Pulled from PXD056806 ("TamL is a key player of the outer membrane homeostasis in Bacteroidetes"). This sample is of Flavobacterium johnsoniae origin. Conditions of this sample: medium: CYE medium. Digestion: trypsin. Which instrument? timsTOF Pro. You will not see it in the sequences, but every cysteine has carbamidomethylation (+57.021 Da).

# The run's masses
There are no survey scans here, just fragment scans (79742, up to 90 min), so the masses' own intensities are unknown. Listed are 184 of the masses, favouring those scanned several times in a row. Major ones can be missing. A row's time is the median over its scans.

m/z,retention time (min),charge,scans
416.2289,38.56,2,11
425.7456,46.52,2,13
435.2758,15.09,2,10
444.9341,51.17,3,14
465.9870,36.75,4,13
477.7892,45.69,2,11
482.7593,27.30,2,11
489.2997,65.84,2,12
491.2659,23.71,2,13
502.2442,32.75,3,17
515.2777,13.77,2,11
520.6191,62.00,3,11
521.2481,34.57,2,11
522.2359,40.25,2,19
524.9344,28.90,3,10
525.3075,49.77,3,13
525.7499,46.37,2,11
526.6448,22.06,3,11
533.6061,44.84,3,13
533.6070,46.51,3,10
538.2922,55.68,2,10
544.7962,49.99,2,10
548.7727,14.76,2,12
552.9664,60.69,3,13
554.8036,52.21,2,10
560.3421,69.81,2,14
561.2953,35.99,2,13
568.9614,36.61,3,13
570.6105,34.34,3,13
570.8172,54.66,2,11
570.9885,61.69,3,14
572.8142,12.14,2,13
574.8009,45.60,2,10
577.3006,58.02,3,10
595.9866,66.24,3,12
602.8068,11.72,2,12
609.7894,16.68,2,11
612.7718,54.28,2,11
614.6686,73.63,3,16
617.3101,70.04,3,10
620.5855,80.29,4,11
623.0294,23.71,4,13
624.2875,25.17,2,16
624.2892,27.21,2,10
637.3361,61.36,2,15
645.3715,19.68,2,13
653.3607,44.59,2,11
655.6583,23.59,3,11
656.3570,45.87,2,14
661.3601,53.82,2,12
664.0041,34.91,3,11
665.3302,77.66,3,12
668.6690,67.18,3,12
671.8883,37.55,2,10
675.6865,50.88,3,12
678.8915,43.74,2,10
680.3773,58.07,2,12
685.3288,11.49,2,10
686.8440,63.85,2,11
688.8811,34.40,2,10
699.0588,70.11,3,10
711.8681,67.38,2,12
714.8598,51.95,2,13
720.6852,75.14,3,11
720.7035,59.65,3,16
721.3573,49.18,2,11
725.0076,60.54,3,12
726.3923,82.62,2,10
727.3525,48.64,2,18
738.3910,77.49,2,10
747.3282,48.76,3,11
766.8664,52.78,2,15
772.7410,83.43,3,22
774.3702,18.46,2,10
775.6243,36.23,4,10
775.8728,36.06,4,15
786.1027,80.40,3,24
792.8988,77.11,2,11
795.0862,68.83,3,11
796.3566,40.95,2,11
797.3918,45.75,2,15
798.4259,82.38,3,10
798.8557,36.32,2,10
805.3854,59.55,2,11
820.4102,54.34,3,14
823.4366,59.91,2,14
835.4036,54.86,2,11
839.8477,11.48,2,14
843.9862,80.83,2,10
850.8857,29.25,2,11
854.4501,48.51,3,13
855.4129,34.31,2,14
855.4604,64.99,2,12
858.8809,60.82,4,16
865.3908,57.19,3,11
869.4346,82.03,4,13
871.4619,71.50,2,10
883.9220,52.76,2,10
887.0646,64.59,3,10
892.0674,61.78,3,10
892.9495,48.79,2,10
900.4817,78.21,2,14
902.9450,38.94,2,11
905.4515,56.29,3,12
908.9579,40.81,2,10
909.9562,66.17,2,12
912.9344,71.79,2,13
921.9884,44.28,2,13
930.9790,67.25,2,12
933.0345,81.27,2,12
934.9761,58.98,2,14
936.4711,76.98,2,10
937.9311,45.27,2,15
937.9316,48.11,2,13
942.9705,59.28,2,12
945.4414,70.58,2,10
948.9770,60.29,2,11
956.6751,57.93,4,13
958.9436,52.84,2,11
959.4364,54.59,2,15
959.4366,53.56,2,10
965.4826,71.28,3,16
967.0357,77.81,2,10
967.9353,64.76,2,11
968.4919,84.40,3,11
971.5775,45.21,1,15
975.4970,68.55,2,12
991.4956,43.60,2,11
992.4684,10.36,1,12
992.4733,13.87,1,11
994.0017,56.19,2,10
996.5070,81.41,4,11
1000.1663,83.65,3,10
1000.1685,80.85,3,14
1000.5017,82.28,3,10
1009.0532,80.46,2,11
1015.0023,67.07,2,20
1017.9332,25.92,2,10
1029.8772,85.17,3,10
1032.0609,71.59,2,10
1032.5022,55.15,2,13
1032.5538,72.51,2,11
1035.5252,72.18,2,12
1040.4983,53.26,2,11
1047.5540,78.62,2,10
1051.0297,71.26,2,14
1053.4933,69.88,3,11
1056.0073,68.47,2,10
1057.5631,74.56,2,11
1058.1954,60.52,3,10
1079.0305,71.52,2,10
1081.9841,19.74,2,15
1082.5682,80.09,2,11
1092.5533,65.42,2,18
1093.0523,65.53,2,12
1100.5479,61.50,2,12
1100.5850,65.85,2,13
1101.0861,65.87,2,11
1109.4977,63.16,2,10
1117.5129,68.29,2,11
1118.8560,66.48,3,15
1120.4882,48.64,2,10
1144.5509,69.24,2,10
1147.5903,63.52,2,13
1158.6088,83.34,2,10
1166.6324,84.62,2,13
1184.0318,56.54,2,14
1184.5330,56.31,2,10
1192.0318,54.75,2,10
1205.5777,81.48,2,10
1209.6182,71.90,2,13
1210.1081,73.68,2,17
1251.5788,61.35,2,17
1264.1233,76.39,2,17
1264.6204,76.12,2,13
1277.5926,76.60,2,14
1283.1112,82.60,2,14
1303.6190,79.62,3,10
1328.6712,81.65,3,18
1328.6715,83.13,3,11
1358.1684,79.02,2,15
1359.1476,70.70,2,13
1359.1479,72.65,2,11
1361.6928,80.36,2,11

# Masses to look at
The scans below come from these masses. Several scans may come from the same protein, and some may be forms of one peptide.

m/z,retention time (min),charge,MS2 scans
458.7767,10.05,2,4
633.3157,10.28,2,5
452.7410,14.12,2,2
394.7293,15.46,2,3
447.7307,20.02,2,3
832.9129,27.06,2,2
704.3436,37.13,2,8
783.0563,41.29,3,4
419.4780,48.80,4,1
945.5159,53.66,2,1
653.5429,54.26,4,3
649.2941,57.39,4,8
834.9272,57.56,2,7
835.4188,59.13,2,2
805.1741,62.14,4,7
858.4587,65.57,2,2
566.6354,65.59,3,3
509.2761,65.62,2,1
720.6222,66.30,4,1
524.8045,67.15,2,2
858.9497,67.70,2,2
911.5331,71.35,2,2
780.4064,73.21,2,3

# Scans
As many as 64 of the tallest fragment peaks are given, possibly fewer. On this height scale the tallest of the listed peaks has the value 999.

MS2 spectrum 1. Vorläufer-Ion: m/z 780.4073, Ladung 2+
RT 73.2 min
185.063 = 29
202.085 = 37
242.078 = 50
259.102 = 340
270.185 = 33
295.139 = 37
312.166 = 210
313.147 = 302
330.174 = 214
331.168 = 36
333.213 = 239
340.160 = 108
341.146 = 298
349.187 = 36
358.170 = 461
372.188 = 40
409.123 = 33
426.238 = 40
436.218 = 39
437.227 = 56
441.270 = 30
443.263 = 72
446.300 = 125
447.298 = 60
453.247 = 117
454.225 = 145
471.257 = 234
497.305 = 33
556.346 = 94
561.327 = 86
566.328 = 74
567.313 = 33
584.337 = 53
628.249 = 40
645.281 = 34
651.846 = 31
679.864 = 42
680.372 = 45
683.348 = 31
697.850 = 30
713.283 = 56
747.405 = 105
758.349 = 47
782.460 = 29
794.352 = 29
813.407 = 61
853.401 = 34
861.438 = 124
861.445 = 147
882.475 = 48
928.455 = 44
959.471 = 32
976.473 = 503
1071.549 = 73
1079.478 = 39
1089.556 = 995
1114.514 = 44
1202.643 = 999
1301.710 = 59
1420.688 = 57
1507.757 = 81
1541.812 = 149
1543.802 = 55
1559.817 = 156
Putative IDs:
- SNGVILDNWDLSVK, 99%
From: Chemotaxis protein MotB (SAMN05444388_11065, A0A1M5SNU0)
Marked peaks: y3 at 333.213; y4 at 446.300; y5 at 561.327; y6 at 747.405; y7 at 861.445; y8 at 976.473; y9 at 1089.556; y10 at 1202.643; y11 at 1301.710; y12^2+ at 679.864; b2 at 202.085; b3 at 259.102; b4 at 358.170; b5 at 471.257; b6 at 584.337; b8 at 813.407; b10 at 1114.514; y9-H2O at 1071.549; b3-NH3 at 242.078; b4-H2O at 340.160; b4-NH3 at 341.146; b5-H2O at 453.247; b5-NH3 at 454.225; b6-H2O at 566.328; b6-NH3 at 567.313; a4 at 330.174; a5 at 443.263; a6 at 556.346; internal VILD at 441.270

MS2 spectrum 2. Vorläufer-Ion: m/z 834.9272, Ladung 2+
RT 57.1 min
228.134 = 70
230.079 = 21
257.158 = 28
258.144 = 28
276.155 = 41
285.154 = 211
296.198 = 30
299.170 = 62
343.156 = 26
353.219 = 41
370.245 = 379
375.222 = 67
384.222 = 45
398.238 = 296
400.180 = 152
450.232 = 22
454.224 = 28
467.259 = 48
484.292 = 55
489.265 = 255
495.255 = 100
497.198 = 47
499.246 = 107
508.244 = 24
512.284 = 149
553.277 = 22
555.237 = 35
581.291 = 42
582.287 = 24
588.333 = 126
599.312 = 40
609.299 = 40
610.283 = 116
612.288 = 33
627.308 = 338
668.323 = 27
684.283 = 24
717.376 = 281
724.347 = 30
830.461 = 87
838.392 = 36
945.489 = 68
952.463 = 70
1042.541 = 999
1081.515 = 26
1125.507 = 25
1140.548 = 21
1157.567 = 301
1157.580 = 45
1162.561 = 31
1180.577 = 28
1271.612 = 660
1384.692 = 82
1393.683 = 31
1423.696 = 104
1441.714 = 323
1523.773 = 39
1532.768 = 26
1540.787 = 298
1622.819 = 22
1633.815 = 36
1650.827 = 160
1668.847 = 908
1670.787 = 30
Putative IDs:
- GAVGINDPDIEVNVEK, 99%
From: Chemotaxis protein MotB (SAMN05444388_11065, A0A1M5SNU0)
Marked peaks: y2 at 276.155; y3 at 375.222; y4 at 489.265; y5 at 588.333; y6 at 717.376; y7 at 830.461; y8 at 945.489; y9 at 1042.541; y10 at 1157.567; y11 at 1271.612; y12 at 1384.692; y13 at 1441.714; y14 at 1540.787; b3 at 228.134; b4 at 285.154; b5 at 398.238; b6 at 512.284; b7 at 627.308; b10 at 952.463; b11 at 1081.515; b12 at 1180.577; b14 at 1393.683; y2-H2O at 258.144; y10-NH3 at 1140.548; y13-H2O at 1423.696; b6-NH3 at 495.255; b7-H2O at 609.299; b7-NH3 at 610.283; b12-H2O at 1162.561; a4 at 257.158; a5 at 370.245; a7 at 599.312; precursor at 1668.847; internal ND at 230.079; internal VGIN at 384.222; internal GIND at 400.180; internal PDIEVN at 668.323

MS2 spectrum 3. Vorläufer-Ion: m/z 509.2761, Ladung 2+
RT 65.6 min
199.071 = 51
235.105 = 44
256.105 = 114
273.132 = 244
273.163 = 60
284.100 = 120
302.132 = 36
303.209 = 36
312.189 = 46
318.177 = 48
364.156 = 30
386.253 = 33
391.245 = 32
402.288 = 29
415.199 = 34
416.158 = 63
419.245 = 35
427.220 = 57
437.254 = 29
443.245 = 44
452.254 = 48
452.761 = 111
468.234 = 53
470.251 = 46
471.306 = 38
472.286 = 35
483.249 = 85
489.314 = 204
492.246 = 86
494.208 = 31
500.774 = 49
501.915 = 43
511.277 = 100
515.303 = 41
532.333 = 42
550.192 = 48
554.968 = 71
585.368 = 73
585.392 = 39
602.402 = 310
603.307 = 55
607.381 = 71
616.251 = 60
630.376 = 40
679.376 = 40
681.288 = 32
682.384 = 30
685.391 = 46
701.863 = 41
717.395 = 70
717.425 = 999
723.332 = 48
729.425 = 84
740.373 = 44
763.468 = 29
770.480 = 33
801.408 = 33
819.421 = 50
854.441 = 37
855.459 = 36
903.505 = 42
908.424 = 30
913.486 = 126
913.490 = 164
Putative IDs:
- NWDLSVKR, 99%
From: Chemotaxis protein MotB (SAMN05444388_11065, A0A1M5SNU0)
Marked peaks: y2 at 303.209; y3 at 402.288; y4 at 489.314; y5 at 602.402; y6 at 717.425; y7 at 903.505; y7^2+ at 452.254; b3 at 416.158; y4-H2O at 471.306; y4-NH3 at 472.286; y5-NH3 at 585.368; y7-H2O^2+ at 443.245; b2-NH3 at 284.100; a2 at 273.132; precursor-NH3^2+ at 500.774; internal WDL at 415.199

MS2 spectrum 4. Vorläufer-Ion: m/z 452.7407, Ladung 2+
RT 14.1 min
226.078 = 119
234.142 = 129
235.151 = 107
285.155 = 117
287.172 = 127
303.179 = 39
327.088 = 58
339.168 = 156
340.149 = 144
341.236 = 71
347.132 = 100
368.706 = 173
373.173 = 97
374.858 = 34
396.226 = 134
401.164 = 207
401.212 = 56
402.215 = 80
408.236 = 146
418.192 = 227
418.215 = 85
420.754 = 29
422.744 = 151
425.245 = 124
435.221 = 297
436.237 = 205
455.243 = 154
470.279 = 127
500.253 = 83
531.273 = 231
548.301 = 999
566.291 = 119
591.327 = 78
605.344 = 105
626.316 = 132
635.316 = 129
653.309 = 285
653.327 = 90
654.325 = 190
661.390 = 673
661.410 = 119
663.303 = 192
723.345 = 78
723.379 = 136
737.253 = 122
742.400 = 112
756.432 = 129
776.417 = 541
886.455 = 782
Putative IDs:
- QDLINSSK, 99%
From: Chemotaxis protein MotB (SAMN05444388_11065, A0A1M5SNU0)
Marked peaks: y2 at 234.142; y4 at 435.221; y5 at 548.301; y6 at 661.390; y7 at 776.417; y4-NH3 at 418.192; y5-NH3 at 531.273; b3-H2O at 339.168; b3-NH3 at 340.149; b5-H2O at 566.291; b6-H2O at 653.327

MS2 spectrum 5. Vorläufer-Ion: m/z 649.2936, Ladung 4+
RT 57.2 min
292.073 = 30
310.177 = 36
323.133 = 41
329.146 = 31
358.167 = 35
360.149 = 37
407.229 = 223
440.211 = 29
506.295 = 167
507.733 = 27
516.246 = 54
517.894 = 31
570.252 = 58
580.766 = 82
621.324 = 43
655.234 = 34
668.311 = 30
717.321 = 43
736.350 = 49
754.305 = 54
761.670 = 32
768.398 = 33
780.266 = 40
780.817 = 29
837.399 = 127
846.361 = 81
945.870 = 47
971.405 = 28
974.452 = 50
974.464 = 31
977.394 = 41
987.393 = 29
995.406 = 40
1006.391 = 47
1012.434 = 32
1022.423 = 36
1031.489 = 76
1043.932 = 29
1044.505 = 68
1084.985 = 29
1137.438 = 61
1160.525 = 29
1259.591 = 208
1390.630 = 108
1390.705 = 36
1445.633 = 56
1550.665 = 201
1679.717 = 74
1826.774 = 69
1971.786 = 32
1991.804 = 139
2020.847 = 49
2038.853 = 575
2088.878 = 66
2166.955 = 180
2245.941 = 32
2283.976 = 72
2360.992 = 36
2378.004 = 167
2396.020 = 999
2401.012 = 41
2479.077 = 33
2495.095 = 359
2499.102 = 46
Putative IDs:
- VVNDKPDFECMVEGHTDDVPYK, 99%
From: Chemotaxis protein MotB (SAMN05444388_11065, A0A1M5SNU0)
Marked peaks: y2 at 310.177; y3 at 407.229; y4 at 506.295; y5 at 621.324; y6 at 736.350; y7 at 837.399; y8 at 974.452; y9 at 1031.489; y9^2+ at 516.246; y10 at 1160.525; y10^2+ at 580.766; y11 at 1259.591; y12 at 1390.630; y13 at 1550.665; y14 at 1679.717; y15 at 1826.774; y16^2+ at 971.405; y17 at 2038.853; y18 at 2166.955; y20 at 2396.020; y21 at 2495.095; b7 at 768.398; b9 at 1044.505; b18 at 2088.878; y9-NH3^2+ at 507.733; y17-H2O at 2020.847; y20-H2O at 2378.004; internal VND at 329.146; internal PDFECM at 780.266

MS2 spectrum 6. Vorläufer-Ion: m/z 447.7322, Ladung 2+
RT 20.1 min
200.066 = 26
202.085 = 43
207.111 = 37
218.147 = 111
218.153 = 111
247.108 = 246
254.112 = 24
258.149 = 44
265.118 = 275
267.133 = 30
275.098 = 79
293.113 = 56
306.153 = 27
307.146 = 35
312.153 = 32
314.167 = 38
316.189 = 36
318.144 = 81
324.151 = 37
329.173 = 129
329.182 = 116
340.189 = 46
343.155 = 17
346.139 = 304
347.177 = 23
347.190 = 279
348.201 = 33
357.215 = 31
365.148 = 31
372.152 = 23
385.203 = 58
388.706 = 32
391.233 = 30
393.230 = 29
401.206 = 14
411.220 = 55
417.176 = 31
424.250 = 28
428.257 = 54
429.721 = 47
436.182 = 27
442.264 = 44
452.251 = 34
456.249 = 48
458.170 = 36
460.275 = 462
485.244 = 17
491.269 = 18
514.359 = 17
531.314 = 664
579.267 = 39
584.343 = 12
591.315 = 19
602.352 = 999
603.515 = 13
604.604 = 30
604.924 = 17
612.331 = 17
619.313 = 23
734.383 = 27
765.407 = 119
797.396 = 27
Putative IDs:
- EYAALEAK, 99%
From: Chemotaxis protein MotB (SAMN05444388_11065, A0A1M5SNU0)
Marked peaks: y2 at 218.147; y3 at 347.190; y4 at 460.275; y5 at 531.314; y6 at 602.352; y7 at 765.407; b2 at 293.113; y3-H2O at 329.182; y4-H2O at 442.264; y6-H2O at 584.343; b2-H2O at 275.098; b3-H2O at 346.139; b4-H2O at 417.176; a2 at 265.118

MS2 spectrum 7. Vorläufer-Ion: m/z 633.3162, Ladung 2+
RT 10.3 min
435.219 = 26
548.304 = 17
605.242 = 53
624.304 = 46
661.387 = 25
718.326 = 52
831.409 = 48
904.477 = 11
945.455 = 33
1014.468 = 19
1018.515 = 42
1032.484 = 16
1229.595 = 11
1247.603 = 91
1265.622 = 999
Putative IDs: unidentified

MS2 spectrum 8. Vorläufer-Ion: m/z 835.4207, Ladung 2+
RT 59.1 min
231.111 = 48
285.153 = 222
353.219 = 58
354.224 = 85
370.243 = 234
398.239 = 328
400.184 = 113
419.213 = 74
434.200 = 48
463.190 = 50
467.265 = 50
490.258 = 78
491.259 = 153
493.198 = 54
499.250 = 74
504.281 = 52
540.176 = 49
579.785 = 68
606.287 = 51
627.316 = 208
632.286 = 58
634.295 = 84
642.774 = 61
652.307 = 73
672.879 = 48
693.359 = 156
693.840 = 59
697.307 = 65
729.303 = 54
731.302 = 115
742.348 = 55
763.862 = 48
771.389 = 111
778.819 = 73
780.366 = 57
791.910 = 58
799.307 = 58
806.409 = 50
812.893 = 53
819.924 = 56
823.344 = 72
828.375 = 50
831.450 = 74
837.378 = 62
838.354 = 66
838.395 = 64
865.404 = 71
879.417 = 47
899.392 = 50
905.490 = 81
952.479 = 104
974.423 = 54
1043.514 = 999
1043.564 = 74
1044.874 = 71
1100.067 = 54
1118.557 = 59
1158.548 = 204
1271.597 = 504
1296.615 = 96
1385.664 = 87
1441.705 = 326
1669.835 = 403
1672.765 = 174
Compared with scan 2, this peptide measures about 0.99 Da heavier. Recurring here: scan 2's b4, b5, b7 and b10. Moved by the same mass: scan 2's y4 to 490.258, y7 to 831.450, y9 to 1043.514, y10 to 1158.548, y12 to 1385.664.
Putative IDs:
- GAVGINDPDIEVN(+0.98)VEK, 90%
From: Chemotaxis protein MotB (SAMN05444388_11065, A0A1M5SNU0)
Marked peaks: y4 at 490.258; y7 at 831.450; y9 at 1043.514; y10 at 1158.548; y10^2+ at 579.785; y12 at 1385.664; y14^2+ at 771.389; b4 at 285.153; b5 at 398.239; b7 at 627.316; b10 at 952.479; a5 at 370.243; precursor at 1669.835; internal GIND at 400.184

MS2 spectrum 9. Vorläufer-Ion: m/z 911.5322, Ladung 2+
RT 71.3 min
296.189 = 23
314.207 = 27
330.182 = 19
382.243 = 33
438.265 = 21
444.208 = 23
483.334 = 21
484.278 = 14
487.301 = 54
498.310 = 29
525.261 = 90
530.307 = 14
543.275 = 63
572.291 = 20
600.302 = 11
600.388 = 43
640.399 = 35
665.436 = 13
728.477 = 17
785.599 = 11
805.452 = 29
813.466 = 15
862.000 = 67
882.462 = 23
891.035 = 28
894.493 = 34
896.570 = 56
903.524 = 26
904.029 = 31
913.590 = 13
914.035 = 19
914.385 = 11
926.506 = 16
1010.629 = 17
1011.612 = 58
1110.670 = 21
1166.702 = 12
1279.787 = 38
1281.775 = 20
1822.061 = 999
Putative IDs:
- VLTNDLGVNPAKLIAAGR, 99%
From: Chemotaxis protein MotB (SAMN05444388_11065, A0A1M5SNU0)
Marked peaks: y5 at 487.301; y6 at 600.388; y7 at 728.477; y9 at 896.570; y10 at 1010.629; y12 at 1166.702; y13 at 1279.787; y13^2+ at 640.399; y16^2+ at 805.452; y17^2+ at 862.000; b3 at 314.207; b5 at 543.275; b9 at 926.506; b5-H2O at 525.261; precursor at 1822.061; internal LTND at 444.208

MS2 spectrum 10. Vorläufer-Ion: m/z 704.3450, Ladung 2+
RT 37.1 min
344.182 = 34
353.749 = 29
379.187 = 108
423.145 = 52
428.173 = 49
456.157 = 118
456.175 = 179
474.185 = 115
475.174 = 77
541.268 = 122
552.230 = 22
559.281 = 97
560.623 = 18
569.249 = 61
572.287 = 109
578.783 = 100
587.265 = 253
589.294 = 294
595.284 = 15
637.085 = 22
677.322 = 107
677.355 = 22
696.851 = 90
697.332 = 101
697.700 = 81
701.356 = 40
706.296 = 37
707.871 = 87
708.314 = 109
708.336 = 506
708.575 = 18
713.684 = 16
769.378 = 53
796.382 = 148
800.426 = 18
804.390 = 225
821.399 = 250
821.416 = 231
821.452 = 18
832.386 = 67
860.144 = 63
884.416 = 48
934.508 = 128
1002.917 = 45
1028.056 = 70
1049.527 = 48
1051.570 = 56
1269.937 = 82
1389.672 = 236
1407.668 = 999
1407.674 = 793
Putative IDs:
- ETQDLLNSCTVK, 90%
From: Chemotaxis protein MotB (SAMN05444388_11065, A0A1M5SNU0)
Marked peaks: y6 at 708.336; y7 at 821.416; y8 at 934.508; y9 at 1049.527; y10^2+ at 589.294; b4 at 474.185; b5 at 587.265; y7-NH3 at 804.390; b4-H2O at 456.175; b5-H2O at 569.249; b7-H2O at 796.382; b8-NH3 at 884.416; precursor at 1407.674

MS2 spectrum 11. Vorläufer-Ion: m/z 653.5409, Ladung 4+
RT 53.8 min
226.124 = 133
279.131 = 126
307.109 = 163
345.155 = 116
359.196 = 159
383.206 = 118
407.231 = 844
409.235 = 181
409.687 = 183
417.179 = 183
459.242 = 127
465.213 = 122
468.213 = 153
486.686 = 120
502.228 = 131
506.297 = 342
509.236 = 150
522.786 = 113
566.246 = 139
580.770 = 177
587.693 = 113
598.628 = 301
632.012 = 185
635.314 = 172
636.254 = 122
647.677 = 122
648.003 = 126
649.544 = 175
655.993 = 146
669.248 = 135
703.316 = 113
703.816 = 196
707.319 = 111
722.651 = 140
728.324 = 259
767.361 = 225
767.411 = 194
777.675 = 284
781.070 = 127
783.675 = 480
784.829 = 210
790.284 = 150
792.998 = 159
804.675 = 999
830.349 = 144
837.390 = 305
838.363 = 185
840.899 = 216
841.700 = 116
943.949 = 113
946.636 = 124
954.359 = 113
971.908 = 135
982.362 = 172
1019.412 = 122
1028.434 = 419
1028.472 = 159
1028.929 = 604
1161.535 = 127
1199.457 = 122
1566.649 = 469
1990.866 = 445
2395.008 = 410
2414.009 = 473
Putative IDs:
- VVNDKPDFECM(+15.99)VEGHTDDVPYK as its M+1 isotope, 30%
- VVN(+0.98)DKPDFECM(+15.99)VEGHTDDVPYK, 20%
From: Chemotaxis protein MotB (SAMN05444388_11065, A0A1M5SNU0), if the peptide is right
Marked peaks, assuming the first: y3 at 407.231; y4 at 506.297; y7 at 837.390; y10^2+ at 580.770; y12^2+ at 703.816; y13 at 1566.649; y18^3+ at 728.324; y20^3+ at 804.675; y17-NH3^2+ at 1019.412; y20-NH3 at 2395.008

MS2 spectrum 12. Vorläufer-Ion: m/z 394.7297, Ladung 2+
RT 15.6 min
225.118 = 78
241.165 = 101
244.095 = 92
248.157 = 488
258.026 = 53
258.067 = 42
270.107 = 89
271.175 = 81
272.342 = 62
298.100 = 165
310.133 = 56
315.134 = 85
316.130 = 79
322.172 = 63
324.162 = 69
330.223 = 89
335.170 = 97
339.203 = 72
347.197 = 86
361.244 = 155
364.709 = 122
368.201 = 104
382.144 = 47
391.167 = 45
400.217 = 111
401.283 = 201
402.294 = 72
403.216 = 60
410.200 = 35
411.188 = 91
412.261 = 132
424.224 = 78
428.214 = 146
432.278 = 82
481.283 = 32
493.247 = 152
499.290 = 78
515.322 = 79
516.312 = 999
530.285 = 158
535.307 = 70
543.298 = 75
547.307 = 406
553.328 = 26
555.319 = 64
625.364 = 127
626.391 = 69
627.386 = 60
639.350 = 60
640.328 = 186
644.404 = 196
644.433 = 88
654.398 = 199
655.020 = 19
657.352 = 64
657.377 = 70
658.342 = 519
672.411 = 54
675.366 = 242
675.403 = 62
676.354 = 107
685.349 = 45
Putative IDs:
- LQDALTK, 90%
From: Chemotaxis protein MotB (SAMN05444388_11065, A0A1M5SNU0)
Marked peaks: y2 at 248.157; y3 at 361.244; y4 at 432.278; y5 at 547.307; y6 at 675.366; b4 at 428.214; y5-NH3 at 530.285; y6-H2O at 657.352; y6-NH3 at 658.342; b4-H2O at 410.200; b4-NH3 at 411.188; a4 at 400.217

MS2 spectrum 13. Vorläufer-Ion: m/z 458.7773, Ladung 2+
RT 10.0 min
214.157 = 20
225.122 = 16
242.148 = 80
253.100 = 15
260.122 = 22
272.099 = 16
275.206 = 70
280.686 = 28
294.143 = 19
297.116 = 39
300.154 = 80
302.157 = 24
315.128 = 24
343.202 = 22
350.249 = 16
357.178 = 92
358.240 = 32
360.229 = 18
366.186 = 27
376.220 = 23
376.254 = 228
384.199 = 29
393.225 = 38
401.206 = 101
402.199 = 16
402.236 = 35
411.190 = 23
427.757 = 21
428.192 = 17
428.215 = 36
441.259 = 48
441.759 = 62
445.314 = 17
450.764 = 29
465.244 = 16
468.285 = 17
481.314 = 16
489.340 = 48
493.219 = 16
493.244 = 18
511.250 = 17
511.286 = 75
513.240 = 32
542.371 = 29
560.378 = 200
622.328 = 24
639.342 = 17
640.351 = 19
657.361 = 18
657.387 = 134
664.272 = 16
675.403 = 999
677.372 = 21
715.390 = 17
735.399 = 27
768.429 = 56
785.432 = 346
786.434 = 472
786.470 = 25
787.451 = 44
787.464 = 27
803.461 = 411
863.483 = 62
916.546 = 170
Compared with scan 12, this peptide measures about 128.10 Da heavier. Shared peaks include that scan's b4. Moved by the same mass: scan 12's y2 to 376.254 (y3 here), y3 to 489.340 (y4 here), y4 to 560.378 (y5 here), y5 to 675.403 (y6 here), y6 to 803.461 (y7 here).
Putative IDs:
- LQDALTKK, 99%
From: Chemotaxis protein MotB (SAMN05444388_11065, A0A1M5SNU0)
Marked peaks: y2 at 275.206; y3 at 376.254; y4 at 489.340; y5 at 560.378; y6 at 675.403; y7 at 803.461; y7^2+ at 402.236; b2 at 242.148; b3 at 357.178; b4 at 428.215; y3-H2O at 358.240; y5-H2O at 542.371; y6-H2O at 657.387; y7-NH3 at 786.434; y7-H2O^2+ at 393.225; b2-NH3 at 225.122; b4-NH3 at 411.190; a2 at 214.157; precursor at 916.546; internal DAL at 300.154; internal QDA at 315.128; internal DALT at 401.206

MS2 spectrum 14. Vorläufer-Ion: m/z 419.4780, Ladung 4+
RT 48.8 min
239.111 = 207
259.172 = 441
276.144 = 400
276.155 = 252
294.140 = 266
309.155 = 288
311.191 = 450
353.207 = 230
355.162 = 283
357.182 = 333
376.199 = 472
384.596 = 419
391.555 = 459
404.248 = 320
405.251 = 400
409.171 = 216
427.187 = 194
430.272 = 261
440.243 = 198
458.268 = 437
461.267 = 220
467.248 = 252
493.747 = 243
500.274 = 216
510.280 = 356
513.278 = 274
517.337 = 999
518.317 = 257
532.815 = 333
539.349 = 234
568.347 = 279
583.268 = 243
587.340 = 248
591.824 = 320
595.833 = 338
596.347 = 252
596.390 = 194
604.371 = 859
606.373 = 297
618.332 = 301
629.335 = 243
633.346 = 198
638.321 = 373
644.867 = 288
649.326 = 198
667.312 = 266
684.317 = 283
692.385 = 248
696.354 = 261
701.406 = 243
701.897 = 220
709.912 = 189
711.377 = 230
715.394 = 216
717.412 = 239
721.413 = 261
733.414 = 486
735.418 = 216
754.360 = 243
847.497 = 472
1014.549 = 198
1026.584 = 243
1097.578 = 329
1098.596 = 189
Putative IDs:
- GAENLEKSLESLKEK, 90%
From: Chemotaxis protein MotB (SAMN05444388_11065, A0A1M5SNU0)
Marked peaks: y2 at 276.155; y3 at 404.248; y4 at 517.337; y4^2+ at 259.172; y5 at 604.371; y6 at 733.414; y10^2+ at 595.833; b13^3+ at 467.248; y5-NH3 at 587.340; y6-H2O at 715.394; y8-H2O^2+ at 458.268

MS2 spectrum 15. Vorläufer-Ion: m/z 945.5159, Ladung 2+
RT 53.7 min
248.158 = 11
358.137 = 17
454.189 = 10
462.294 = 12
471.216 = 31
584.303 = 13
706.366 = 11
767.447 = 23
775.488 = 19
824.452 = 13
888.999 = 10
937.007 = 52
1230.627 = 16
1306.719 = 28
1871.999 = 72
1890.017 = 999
Putative IDs:
- NQDLINSSKDLTVLTTK, 90%
From: Chemotaxis protein MotB (SAMN05444388_11065, A0A1M5SNU0)
Marked peaks: y2 at 248.158; y4 at 462.294; y7 at 775.488; y12 at 1306.719; y15^2+ at 824.452; b3 at 358.137; b4 at 471.216; b5 at 584.303; b4-NH3 at 454.189; b13-NH3^2+ at 706.366; precursor-NH3^2+ at 937.007; precursor at 1890.017

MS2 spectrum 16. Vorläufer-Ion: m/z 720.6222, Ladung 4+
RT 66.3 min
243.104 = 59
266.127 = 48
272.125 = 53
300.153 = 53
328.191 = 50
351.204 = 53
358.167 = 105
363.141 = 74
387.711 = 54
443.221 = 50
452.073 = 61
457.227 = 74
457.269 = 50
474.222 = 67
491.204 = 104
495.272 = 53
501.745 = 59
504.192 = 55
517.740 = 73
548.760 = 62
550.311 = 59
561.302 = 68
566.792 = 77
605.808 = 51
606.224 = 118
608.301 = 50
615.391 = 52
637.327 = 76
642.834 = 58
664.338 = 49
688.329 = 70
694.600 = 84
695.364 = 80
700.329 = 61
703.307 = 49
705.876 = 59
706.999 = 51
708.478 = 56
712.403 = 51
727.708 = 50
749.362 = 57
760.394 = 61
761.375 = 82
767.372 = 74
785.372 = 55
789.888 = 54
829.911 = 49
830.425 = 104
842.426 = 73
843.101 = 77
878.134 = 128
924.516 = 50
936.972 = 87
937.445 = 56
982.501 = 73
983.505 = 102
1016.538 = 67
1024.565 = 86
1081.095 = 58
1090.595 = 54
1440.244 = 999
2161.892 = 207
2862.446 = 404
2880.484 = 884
Putative IDs:
- (-17.03)-QHNQDLINSSKDLTVLTTKGAENLEK, 90%
From: Chemotaxis protein MotB (SAMN05444388_11065, A0A1M5SNU0)
Marked peaks: y7 at 760.394; y9^2+ at 495.272; y10 at 1090.595; y19^2+ at 1024.565; y20^2+ at 1081.095; b3 at 363.141; b4 at 491.204; b5 at 606.224; b15-H2O^2+ at 829.911; b15-NH3^2+ at 830.425; b17-H2O^2+ at 936.972

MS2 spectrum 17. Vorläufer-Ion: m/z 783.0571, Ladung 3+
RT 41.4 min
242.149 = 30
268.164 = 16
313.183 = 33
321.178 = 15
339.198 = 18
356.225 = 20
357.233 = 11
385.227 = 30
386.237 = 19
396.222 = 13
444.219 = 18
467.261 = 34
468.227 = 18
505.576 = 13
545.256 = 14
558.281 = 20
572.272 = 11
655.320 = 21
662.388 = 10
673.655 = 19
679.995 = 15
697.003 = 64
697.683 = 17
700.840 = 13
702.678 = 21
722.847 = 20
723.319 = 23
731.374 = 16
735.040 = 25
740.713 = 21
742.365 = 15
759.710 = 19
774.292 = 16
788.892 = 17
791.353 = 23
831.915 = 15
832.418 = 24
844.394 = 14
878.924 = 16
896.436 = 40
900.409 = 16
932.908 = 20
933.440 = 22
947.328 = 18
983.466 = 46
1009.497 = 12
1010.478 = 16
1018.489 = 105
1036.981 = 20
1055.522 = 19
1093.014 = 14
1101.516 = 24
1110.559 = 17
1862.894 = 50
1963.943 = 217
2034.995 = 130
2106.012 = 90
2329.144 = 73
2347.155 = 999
Putative IDs:
- AGLAATAESYKQHNQDLIN(+0.98)SSK, 30%
- AGLAATAESYKQHN(+0.98)QDLINSSK, 20%
- AGLAATAESYKQ(+0.98)HNQDLINSSK, 15%
- AGLAATAESYKQHNQ(+0.98)DLINSSK, 15%
From: Chemotaxis protein MotB (SAMN05444388_11065, A0A1M5SNU0)
Marked peaks, assuming the first: y3 at 321.178; y14^2+ at 831.915; y15^2+ at 896.436; y16 at 1862.894; y17 at 1963.943; y18 at 2034.995; y19 at 2106.012; y19^3+ at 702.678; b3 at 242.149; b4 at 313.183; y8-H2O^2+ at 444.219; y18-NH3^2+ at 1009.497; y20-NH3^2+ at 1101.516; b6-H2O at 467.261; precursor at 2347.155; y14^2+ isotope at 832.418

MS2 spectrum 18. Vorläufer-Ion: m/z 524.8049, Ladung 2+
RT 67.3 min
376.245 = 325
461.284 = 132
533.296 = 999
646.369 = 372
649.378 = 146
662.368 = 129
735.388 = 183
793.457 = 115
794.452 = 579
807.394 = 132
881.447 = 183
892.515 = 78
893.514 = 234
Putative IDs:
- GVVFISIADK, 90%
From: Chemotaxis protein MotB (SAMN05444388_11065, A0A1M5SNU0)
Marked peaks: y5 at 533.296; y6 at 646.369; y7 at 793.457; y8 at 892.515

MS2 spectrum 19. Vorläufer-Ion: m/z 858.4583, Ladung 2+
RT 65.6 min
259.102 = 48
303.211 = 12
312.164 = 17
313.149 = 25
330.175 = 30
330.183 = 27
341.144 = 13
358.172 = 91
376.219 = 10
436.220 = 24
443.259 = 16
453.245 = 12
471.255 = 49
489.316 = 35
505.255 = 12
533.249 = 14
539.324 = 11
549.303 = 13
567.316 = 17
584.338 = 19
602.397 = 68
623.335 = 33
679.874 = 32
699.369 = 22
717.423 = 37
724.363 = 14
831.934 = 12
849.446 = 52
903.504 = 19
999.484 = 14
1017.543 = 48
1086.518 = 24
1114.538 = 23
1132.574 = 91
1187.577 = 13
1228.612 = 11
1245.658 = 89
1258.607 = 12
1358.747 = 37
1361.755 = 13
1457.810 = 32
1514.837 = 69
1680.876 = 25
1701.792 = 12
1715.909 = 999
Relative to scan 1, the neutral mass is about 156.10 Da heavier. Shared peaks include scan 1's b3, b4, b5 and b6. Shifted by that mass: that scan's y3 to 489.316 (y4 here), y4 to 602.397 (y5 here), y5 to 717.423 (y6 here), y6 to 903.504 (y7 here), y7 to 1017.543 (y8 here).
Putative IDs:
- SNGVILDNWDLSVKR, 99%
From: Chemotaxis protein MotB (SAMN05444388_11065, A0A1M5SNU0)
Marked peaks: y2 at 303.211; y4 at 489.316; y5 at 602.397; y6 at 717.423; y7 at 903.504; y8 at 1017.543; y9 at 1132.574; y10 at 1245.658; y10^2+ at 623.335; y11 at 1358.747; y11^2+ at 679.874; y12 at 1457.810; y13 at 1514.837; b3 at 259.102; b4 at 358.172; b5 at 471.255; b6 at 584.338; b7 at 699.369; b9 at 999.484; y7-H2O^2+ at 443.259; y10-NH3 at 1228.612; b4-NH3 at 341.144; b5-H2O at 453.245; b6-NH3 at 567.316; a4 at 330.175; precursor-H2O^2+ at 849.446; precursor at 1715.909

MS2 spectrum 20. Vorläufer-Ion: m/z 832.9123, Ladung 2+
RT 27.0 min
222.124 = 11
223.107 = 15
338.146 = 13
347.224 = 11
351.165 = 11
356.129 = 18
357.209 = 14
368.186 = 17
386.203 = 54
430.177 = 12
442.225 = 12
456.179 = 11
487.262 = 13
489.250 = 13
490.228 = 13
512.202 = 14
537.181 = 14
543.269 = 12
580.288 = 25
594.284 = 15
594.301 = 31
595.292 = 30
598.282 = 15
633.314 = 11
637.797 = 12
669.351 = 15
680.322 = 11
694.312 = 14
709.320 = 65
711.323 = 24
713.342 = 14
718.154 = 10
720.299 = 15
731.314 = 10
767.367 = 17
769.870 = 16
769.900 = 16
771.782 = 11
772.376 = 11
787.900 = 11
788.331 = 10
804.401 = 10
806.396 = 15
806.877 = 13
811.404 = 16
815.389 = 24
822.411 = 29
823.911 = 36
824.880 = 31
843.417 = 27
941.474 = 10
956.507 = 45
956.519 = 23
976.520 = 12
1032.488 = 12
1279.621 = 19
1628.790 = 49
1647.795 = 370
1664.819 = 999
Putative IDs:
- QKETQDLLN(+0.98)SCTVK, 75%
From: Chemotaxis protein MotB (SAMN05444388_11065, A0A1M5SNU0), if the peptide is right
Marked peaks: y3 at 347.224; y5 at 594.284; y6 at 709.320; y7 at 822.411; y11 at 1279.621; b3 at 386.203; b7 at 843.417; b8 at 956.507; y4-H2O at 489.250; y4-NH3 at 490.228; y7-H2O at 804.401; y9-H2O at 1032.488; b3-H2O at 368.186; b5-NH3 at 598.282; precursor-H2O^2+ at 823.911; precursor at 1664.819

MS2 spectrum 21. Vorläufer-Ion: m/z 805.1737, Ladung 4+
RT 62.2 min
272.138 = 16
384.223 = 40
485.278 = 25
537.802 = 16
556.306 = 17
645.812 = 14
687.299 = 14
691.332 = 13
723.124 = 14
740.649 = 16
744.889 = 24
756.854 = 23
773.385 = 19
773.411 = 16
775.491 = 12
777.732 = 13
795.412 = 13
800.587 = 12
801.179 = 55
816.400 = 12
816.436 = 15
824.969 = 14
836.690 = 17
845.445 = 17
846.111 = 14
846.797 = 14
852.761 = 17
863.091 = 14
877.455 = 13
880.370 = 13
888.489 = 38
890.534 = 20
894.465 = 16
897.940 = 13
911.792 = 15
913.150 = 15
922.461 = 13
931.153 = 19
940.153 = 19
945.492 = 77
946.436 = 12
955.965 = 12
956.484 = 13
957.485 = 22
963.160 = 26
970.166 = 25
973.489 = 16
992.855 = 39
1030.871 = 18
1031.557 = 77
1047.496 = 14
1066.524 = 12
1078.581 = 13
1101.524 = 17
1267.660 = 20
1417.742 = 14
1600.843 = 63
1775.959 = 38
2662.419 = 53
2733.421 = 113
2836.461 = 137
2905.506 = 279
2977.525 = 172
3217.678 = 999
Putative IDs:
- AGLAATAESYKQHNQDLINSSKDLTVLTTK, 90%
From: Chemotaxis protein MotB (SAMN05444388_11065, A0A1M5SNU0)
Marked peaks: y7 at 775.491; y8 at 890.534; y16 at 1775.959; y16^2+ at 888.489; y23 at 2662.419; y24 at 2733.421; y24^3+ at 911.792; y25^2+ at 1417.742; y25^3+ at 945.492; y26 at 2905.506; y27^3+ at 992.855; y27^4+ at 744.889; b5 at 384.223; b6 at 485.278; b7 at 556.306; b18^2+ at 956.484; b24^3+ at 852.761; precursor at 3217.678

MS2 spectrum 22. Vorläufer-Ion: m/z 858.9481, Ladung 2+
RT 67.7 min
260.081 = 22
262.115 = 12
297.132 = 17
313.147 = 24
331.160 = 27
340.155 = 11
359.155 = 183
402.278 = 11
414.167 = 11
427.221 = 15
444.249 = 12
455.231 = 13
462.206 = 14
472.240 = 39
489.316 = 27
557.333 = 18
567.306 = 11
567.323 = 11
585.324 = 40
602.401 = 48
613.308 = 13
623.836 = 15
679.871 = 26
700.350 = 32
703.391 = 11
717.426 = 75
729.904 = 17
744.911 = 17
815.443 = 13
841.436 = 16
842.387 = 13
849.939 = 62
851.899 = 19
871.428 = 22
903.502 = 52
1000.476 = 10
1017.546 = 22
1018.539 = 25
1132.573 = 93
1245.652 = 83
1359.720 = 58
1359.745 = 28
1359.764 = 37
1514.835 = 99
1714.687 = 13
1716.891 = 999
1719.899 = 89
Relative to scan 19, this peptide measures about 0.98 Da heavier. The peaks in common include scan 19's y5, y6, y7, y8, y9, y10, y11^2+ and y13. Shifted by that mass: scan 19's b4 to 359.155, b5 to 472.240, b6 to 585.324, b7 to 700.350, b9 to 1000.476.
Putative IDs:
- SN(+0.98)GVILDNWDLSVKR, 98%
From: Chemotaxis protein MotB (SAMN05444388_11065, A0A1M5SNU0)
Marked peaks: y3 at 402.278; y4 at 489.316; y5 at 602.401; y6 at 717.426; y7 at 903.502; y8 at 1017.546; y9 at 1132.573; y10 at 1245.652; y11^2+ at 679.871; y13 at 1514.835; y14^2+ at 815.443; b4 at 359.155; b5 at 472.240; b6 at 585.324; b7 at 700.350; b9 at 1000.476; b6-H2O at 567.306; a4 at 331.160; a6 at 557.333; precursor-H2O^2+ at 849.939; precursor at 1716.891

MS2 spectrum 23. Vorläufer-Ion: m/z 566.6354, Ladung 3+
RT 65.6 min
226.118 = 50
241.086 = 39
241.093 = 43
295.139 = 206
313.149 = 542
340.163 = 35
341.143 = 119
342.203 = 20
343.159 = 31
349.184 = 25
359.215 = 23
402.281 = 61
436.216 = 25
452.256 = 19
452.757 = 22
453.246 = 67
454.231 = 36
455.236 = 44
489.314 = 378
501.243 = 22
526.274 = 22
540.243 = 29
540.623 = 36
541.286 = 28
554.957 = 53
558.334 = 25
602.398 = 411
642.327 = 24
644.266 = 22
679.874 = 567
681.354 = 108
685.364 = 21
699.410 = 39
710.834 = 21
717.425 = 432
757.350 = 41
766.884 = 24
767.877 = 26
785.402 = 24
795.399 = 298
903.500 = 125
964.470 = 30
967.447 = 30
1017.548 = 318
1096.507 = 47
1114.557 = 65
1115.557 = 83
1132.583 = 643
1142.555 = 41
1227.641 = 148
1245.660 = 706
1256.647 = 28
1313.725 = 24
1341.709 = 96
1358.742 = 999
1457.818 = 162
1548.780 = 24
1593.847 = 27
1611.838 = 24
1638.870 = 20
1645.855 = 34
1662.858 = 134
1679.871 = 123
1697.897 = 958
Relative to scan 19, the neutral mass is about 18.02 Da lighter. Shared peaks include that scan's y6, y7, y8, y9, y10, y11, y11^2+ and y12. Shifted by that mass: scan 19's b4 to 340.163, b5 to 453.246, b7 to 681.354.
Putative IDs:
- S(-18.01)NGVILDNWDLSVKR, 85%
From: Chemotaxis protein MotB (SAMN05444388_11065, A0A1M5SNU0)
Marked peaks: y3 at 402.281; y4 at 489.314; y5 at 602.398; y6 at 717.425; y6^2+ at 359.215; y7 at 903.500; y7^2+ at 452.256; y8 at 1017.548; y9 at 1132.583; y10 at 1245.660; y11 at 1358.742; y11^2+ at 679.874; y12 at 1457.818; b3 at 241.093; b4 at 340.163; b5 at 453.246; b7 at 681.354; b8 at 795.399; b10 at 1096.507; y6-H2O at 699.410; y9-H2O at 1114.557; y9-NH3 at 1115.557; y10-H2O at 1227.641; y11-NH3 at 1341.709; y14-NH3 at 1611.838; b5-NH3 at 436.216; precursor at 1697.897; internal ILD at 342.203; internal LDN at 343.159; y7^2+ isotope at 452.757

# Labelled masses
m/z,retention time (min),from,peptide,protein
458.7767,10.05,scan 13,LQDALTKK,Chemotaxis protein MotB (A0A1M5SNU0)
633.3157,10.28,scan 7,unlabelled,-
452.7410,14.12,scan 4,QDLINSSK,Chemotaxis protein MotB (A0A1M5SNU0)
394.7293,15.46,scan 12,LQDALTK,Chemotaxis protein MotB (A0A1M5SNU0)
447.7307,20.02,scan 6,EYAALEAK,Chemotaxis protein MotB (A0A1M5SNU0)
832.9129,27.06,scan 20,QKETQDLLN(+0.98)SCTVK (uncertain),"Chemotaxis protein MotB (A0A1M5SNU0), if the peptide is right"
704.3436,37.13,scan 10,ETQDLLNSCTVK,Chemotaxis protein MotB (A0A1M5SNU0)
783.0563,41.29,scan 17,AGLAATAESYKQHNQDLIN(+0.98)SSK (site uncertain),Chemotaxis protein MotB (A0A1M5SNU0)
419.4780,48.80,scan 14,GAENLEKSLESLKEK,Chemotaxis protein MotB (A0A1M5SNU0)
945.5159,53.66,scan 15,NQDLINSSKDLTVLTTK,Chemotaxis protein MotB (A0A1M5SNU0)
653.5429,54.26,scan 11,VVNDKPDFECM(+15.99)VEGHTDDVPYK as its M+1 isotope (only a guess),"Chemotaxis protein MotB (A0A1M5SNU0), if the peptide is right"
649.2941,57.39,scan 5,VVNDKPDFECMVEGHTDDVPYK,Chemotaxis protein MotB (A0A1M5SNU0)
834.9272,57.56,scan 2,GAVGINDPDIEVNVEK,Chemotaxis protein MotB (A0A1M5SNU0)
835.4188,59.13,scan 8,GAVGINDPDIEVN(+0.98)VEK,Chemotaxis protein MotB (A0A1M5SNU0)
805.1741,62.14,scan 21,AGLAATAESYKQHNQDLINSSKDLTVLTTK,Chemotaxis protein MotB (A0A1M5SNU0)
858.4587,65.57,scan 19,SNGVILDNWDLSVKR,Chemotaxis protein MotB (A0A1M5SNU0)
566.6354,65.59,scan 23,S(-18.01)NGVILDNWDLSVKR,Chemotaxis protein MotB (A0A1M5SNU0)
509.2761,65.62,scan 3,NWDLSVKR,Chemotaxis protein MotB (A0A1M5SNU0)
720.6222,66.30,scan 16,(-17.03)-QHNQDLINSSKDLTVLTTKGAENLEK,Chemotaxis protein MotB (A0A1M5SNU0)
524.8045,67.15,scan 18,GVVFISIADK,Chemotaxis protein MotB (A0A1M5SNU0)
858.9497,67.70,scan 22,SN(+0.98)GVILDNWDLSVKR,Chemotaxis protein MotB (A0A1M5SNU0)
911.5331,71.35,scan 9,VLTNDLGVNPAKLIAAGR,Chemotaxis protein MotB (A0A1M5SNU0)
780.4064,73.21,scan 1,SNGVILDNWDLSVK,Chemotaxis protein MotB (A0A1M5SNU0)

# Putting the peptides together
- Scans 1, 2, 3, 4, 5, 6, 8, 9, 10, 12, 13, 14, 15, 16, 17, 18, 19, 21, 22 and 23: 17 peptides of Chemotaxis protein MotB (SAMN05444388_11065, A0A1M5SNU0). These scans cover residues 22-29, 32-43, 52-96, 103-110, 123-148, 172-208 and 215-232 of its 277 residues. Scans 11 and 20 may belong here too.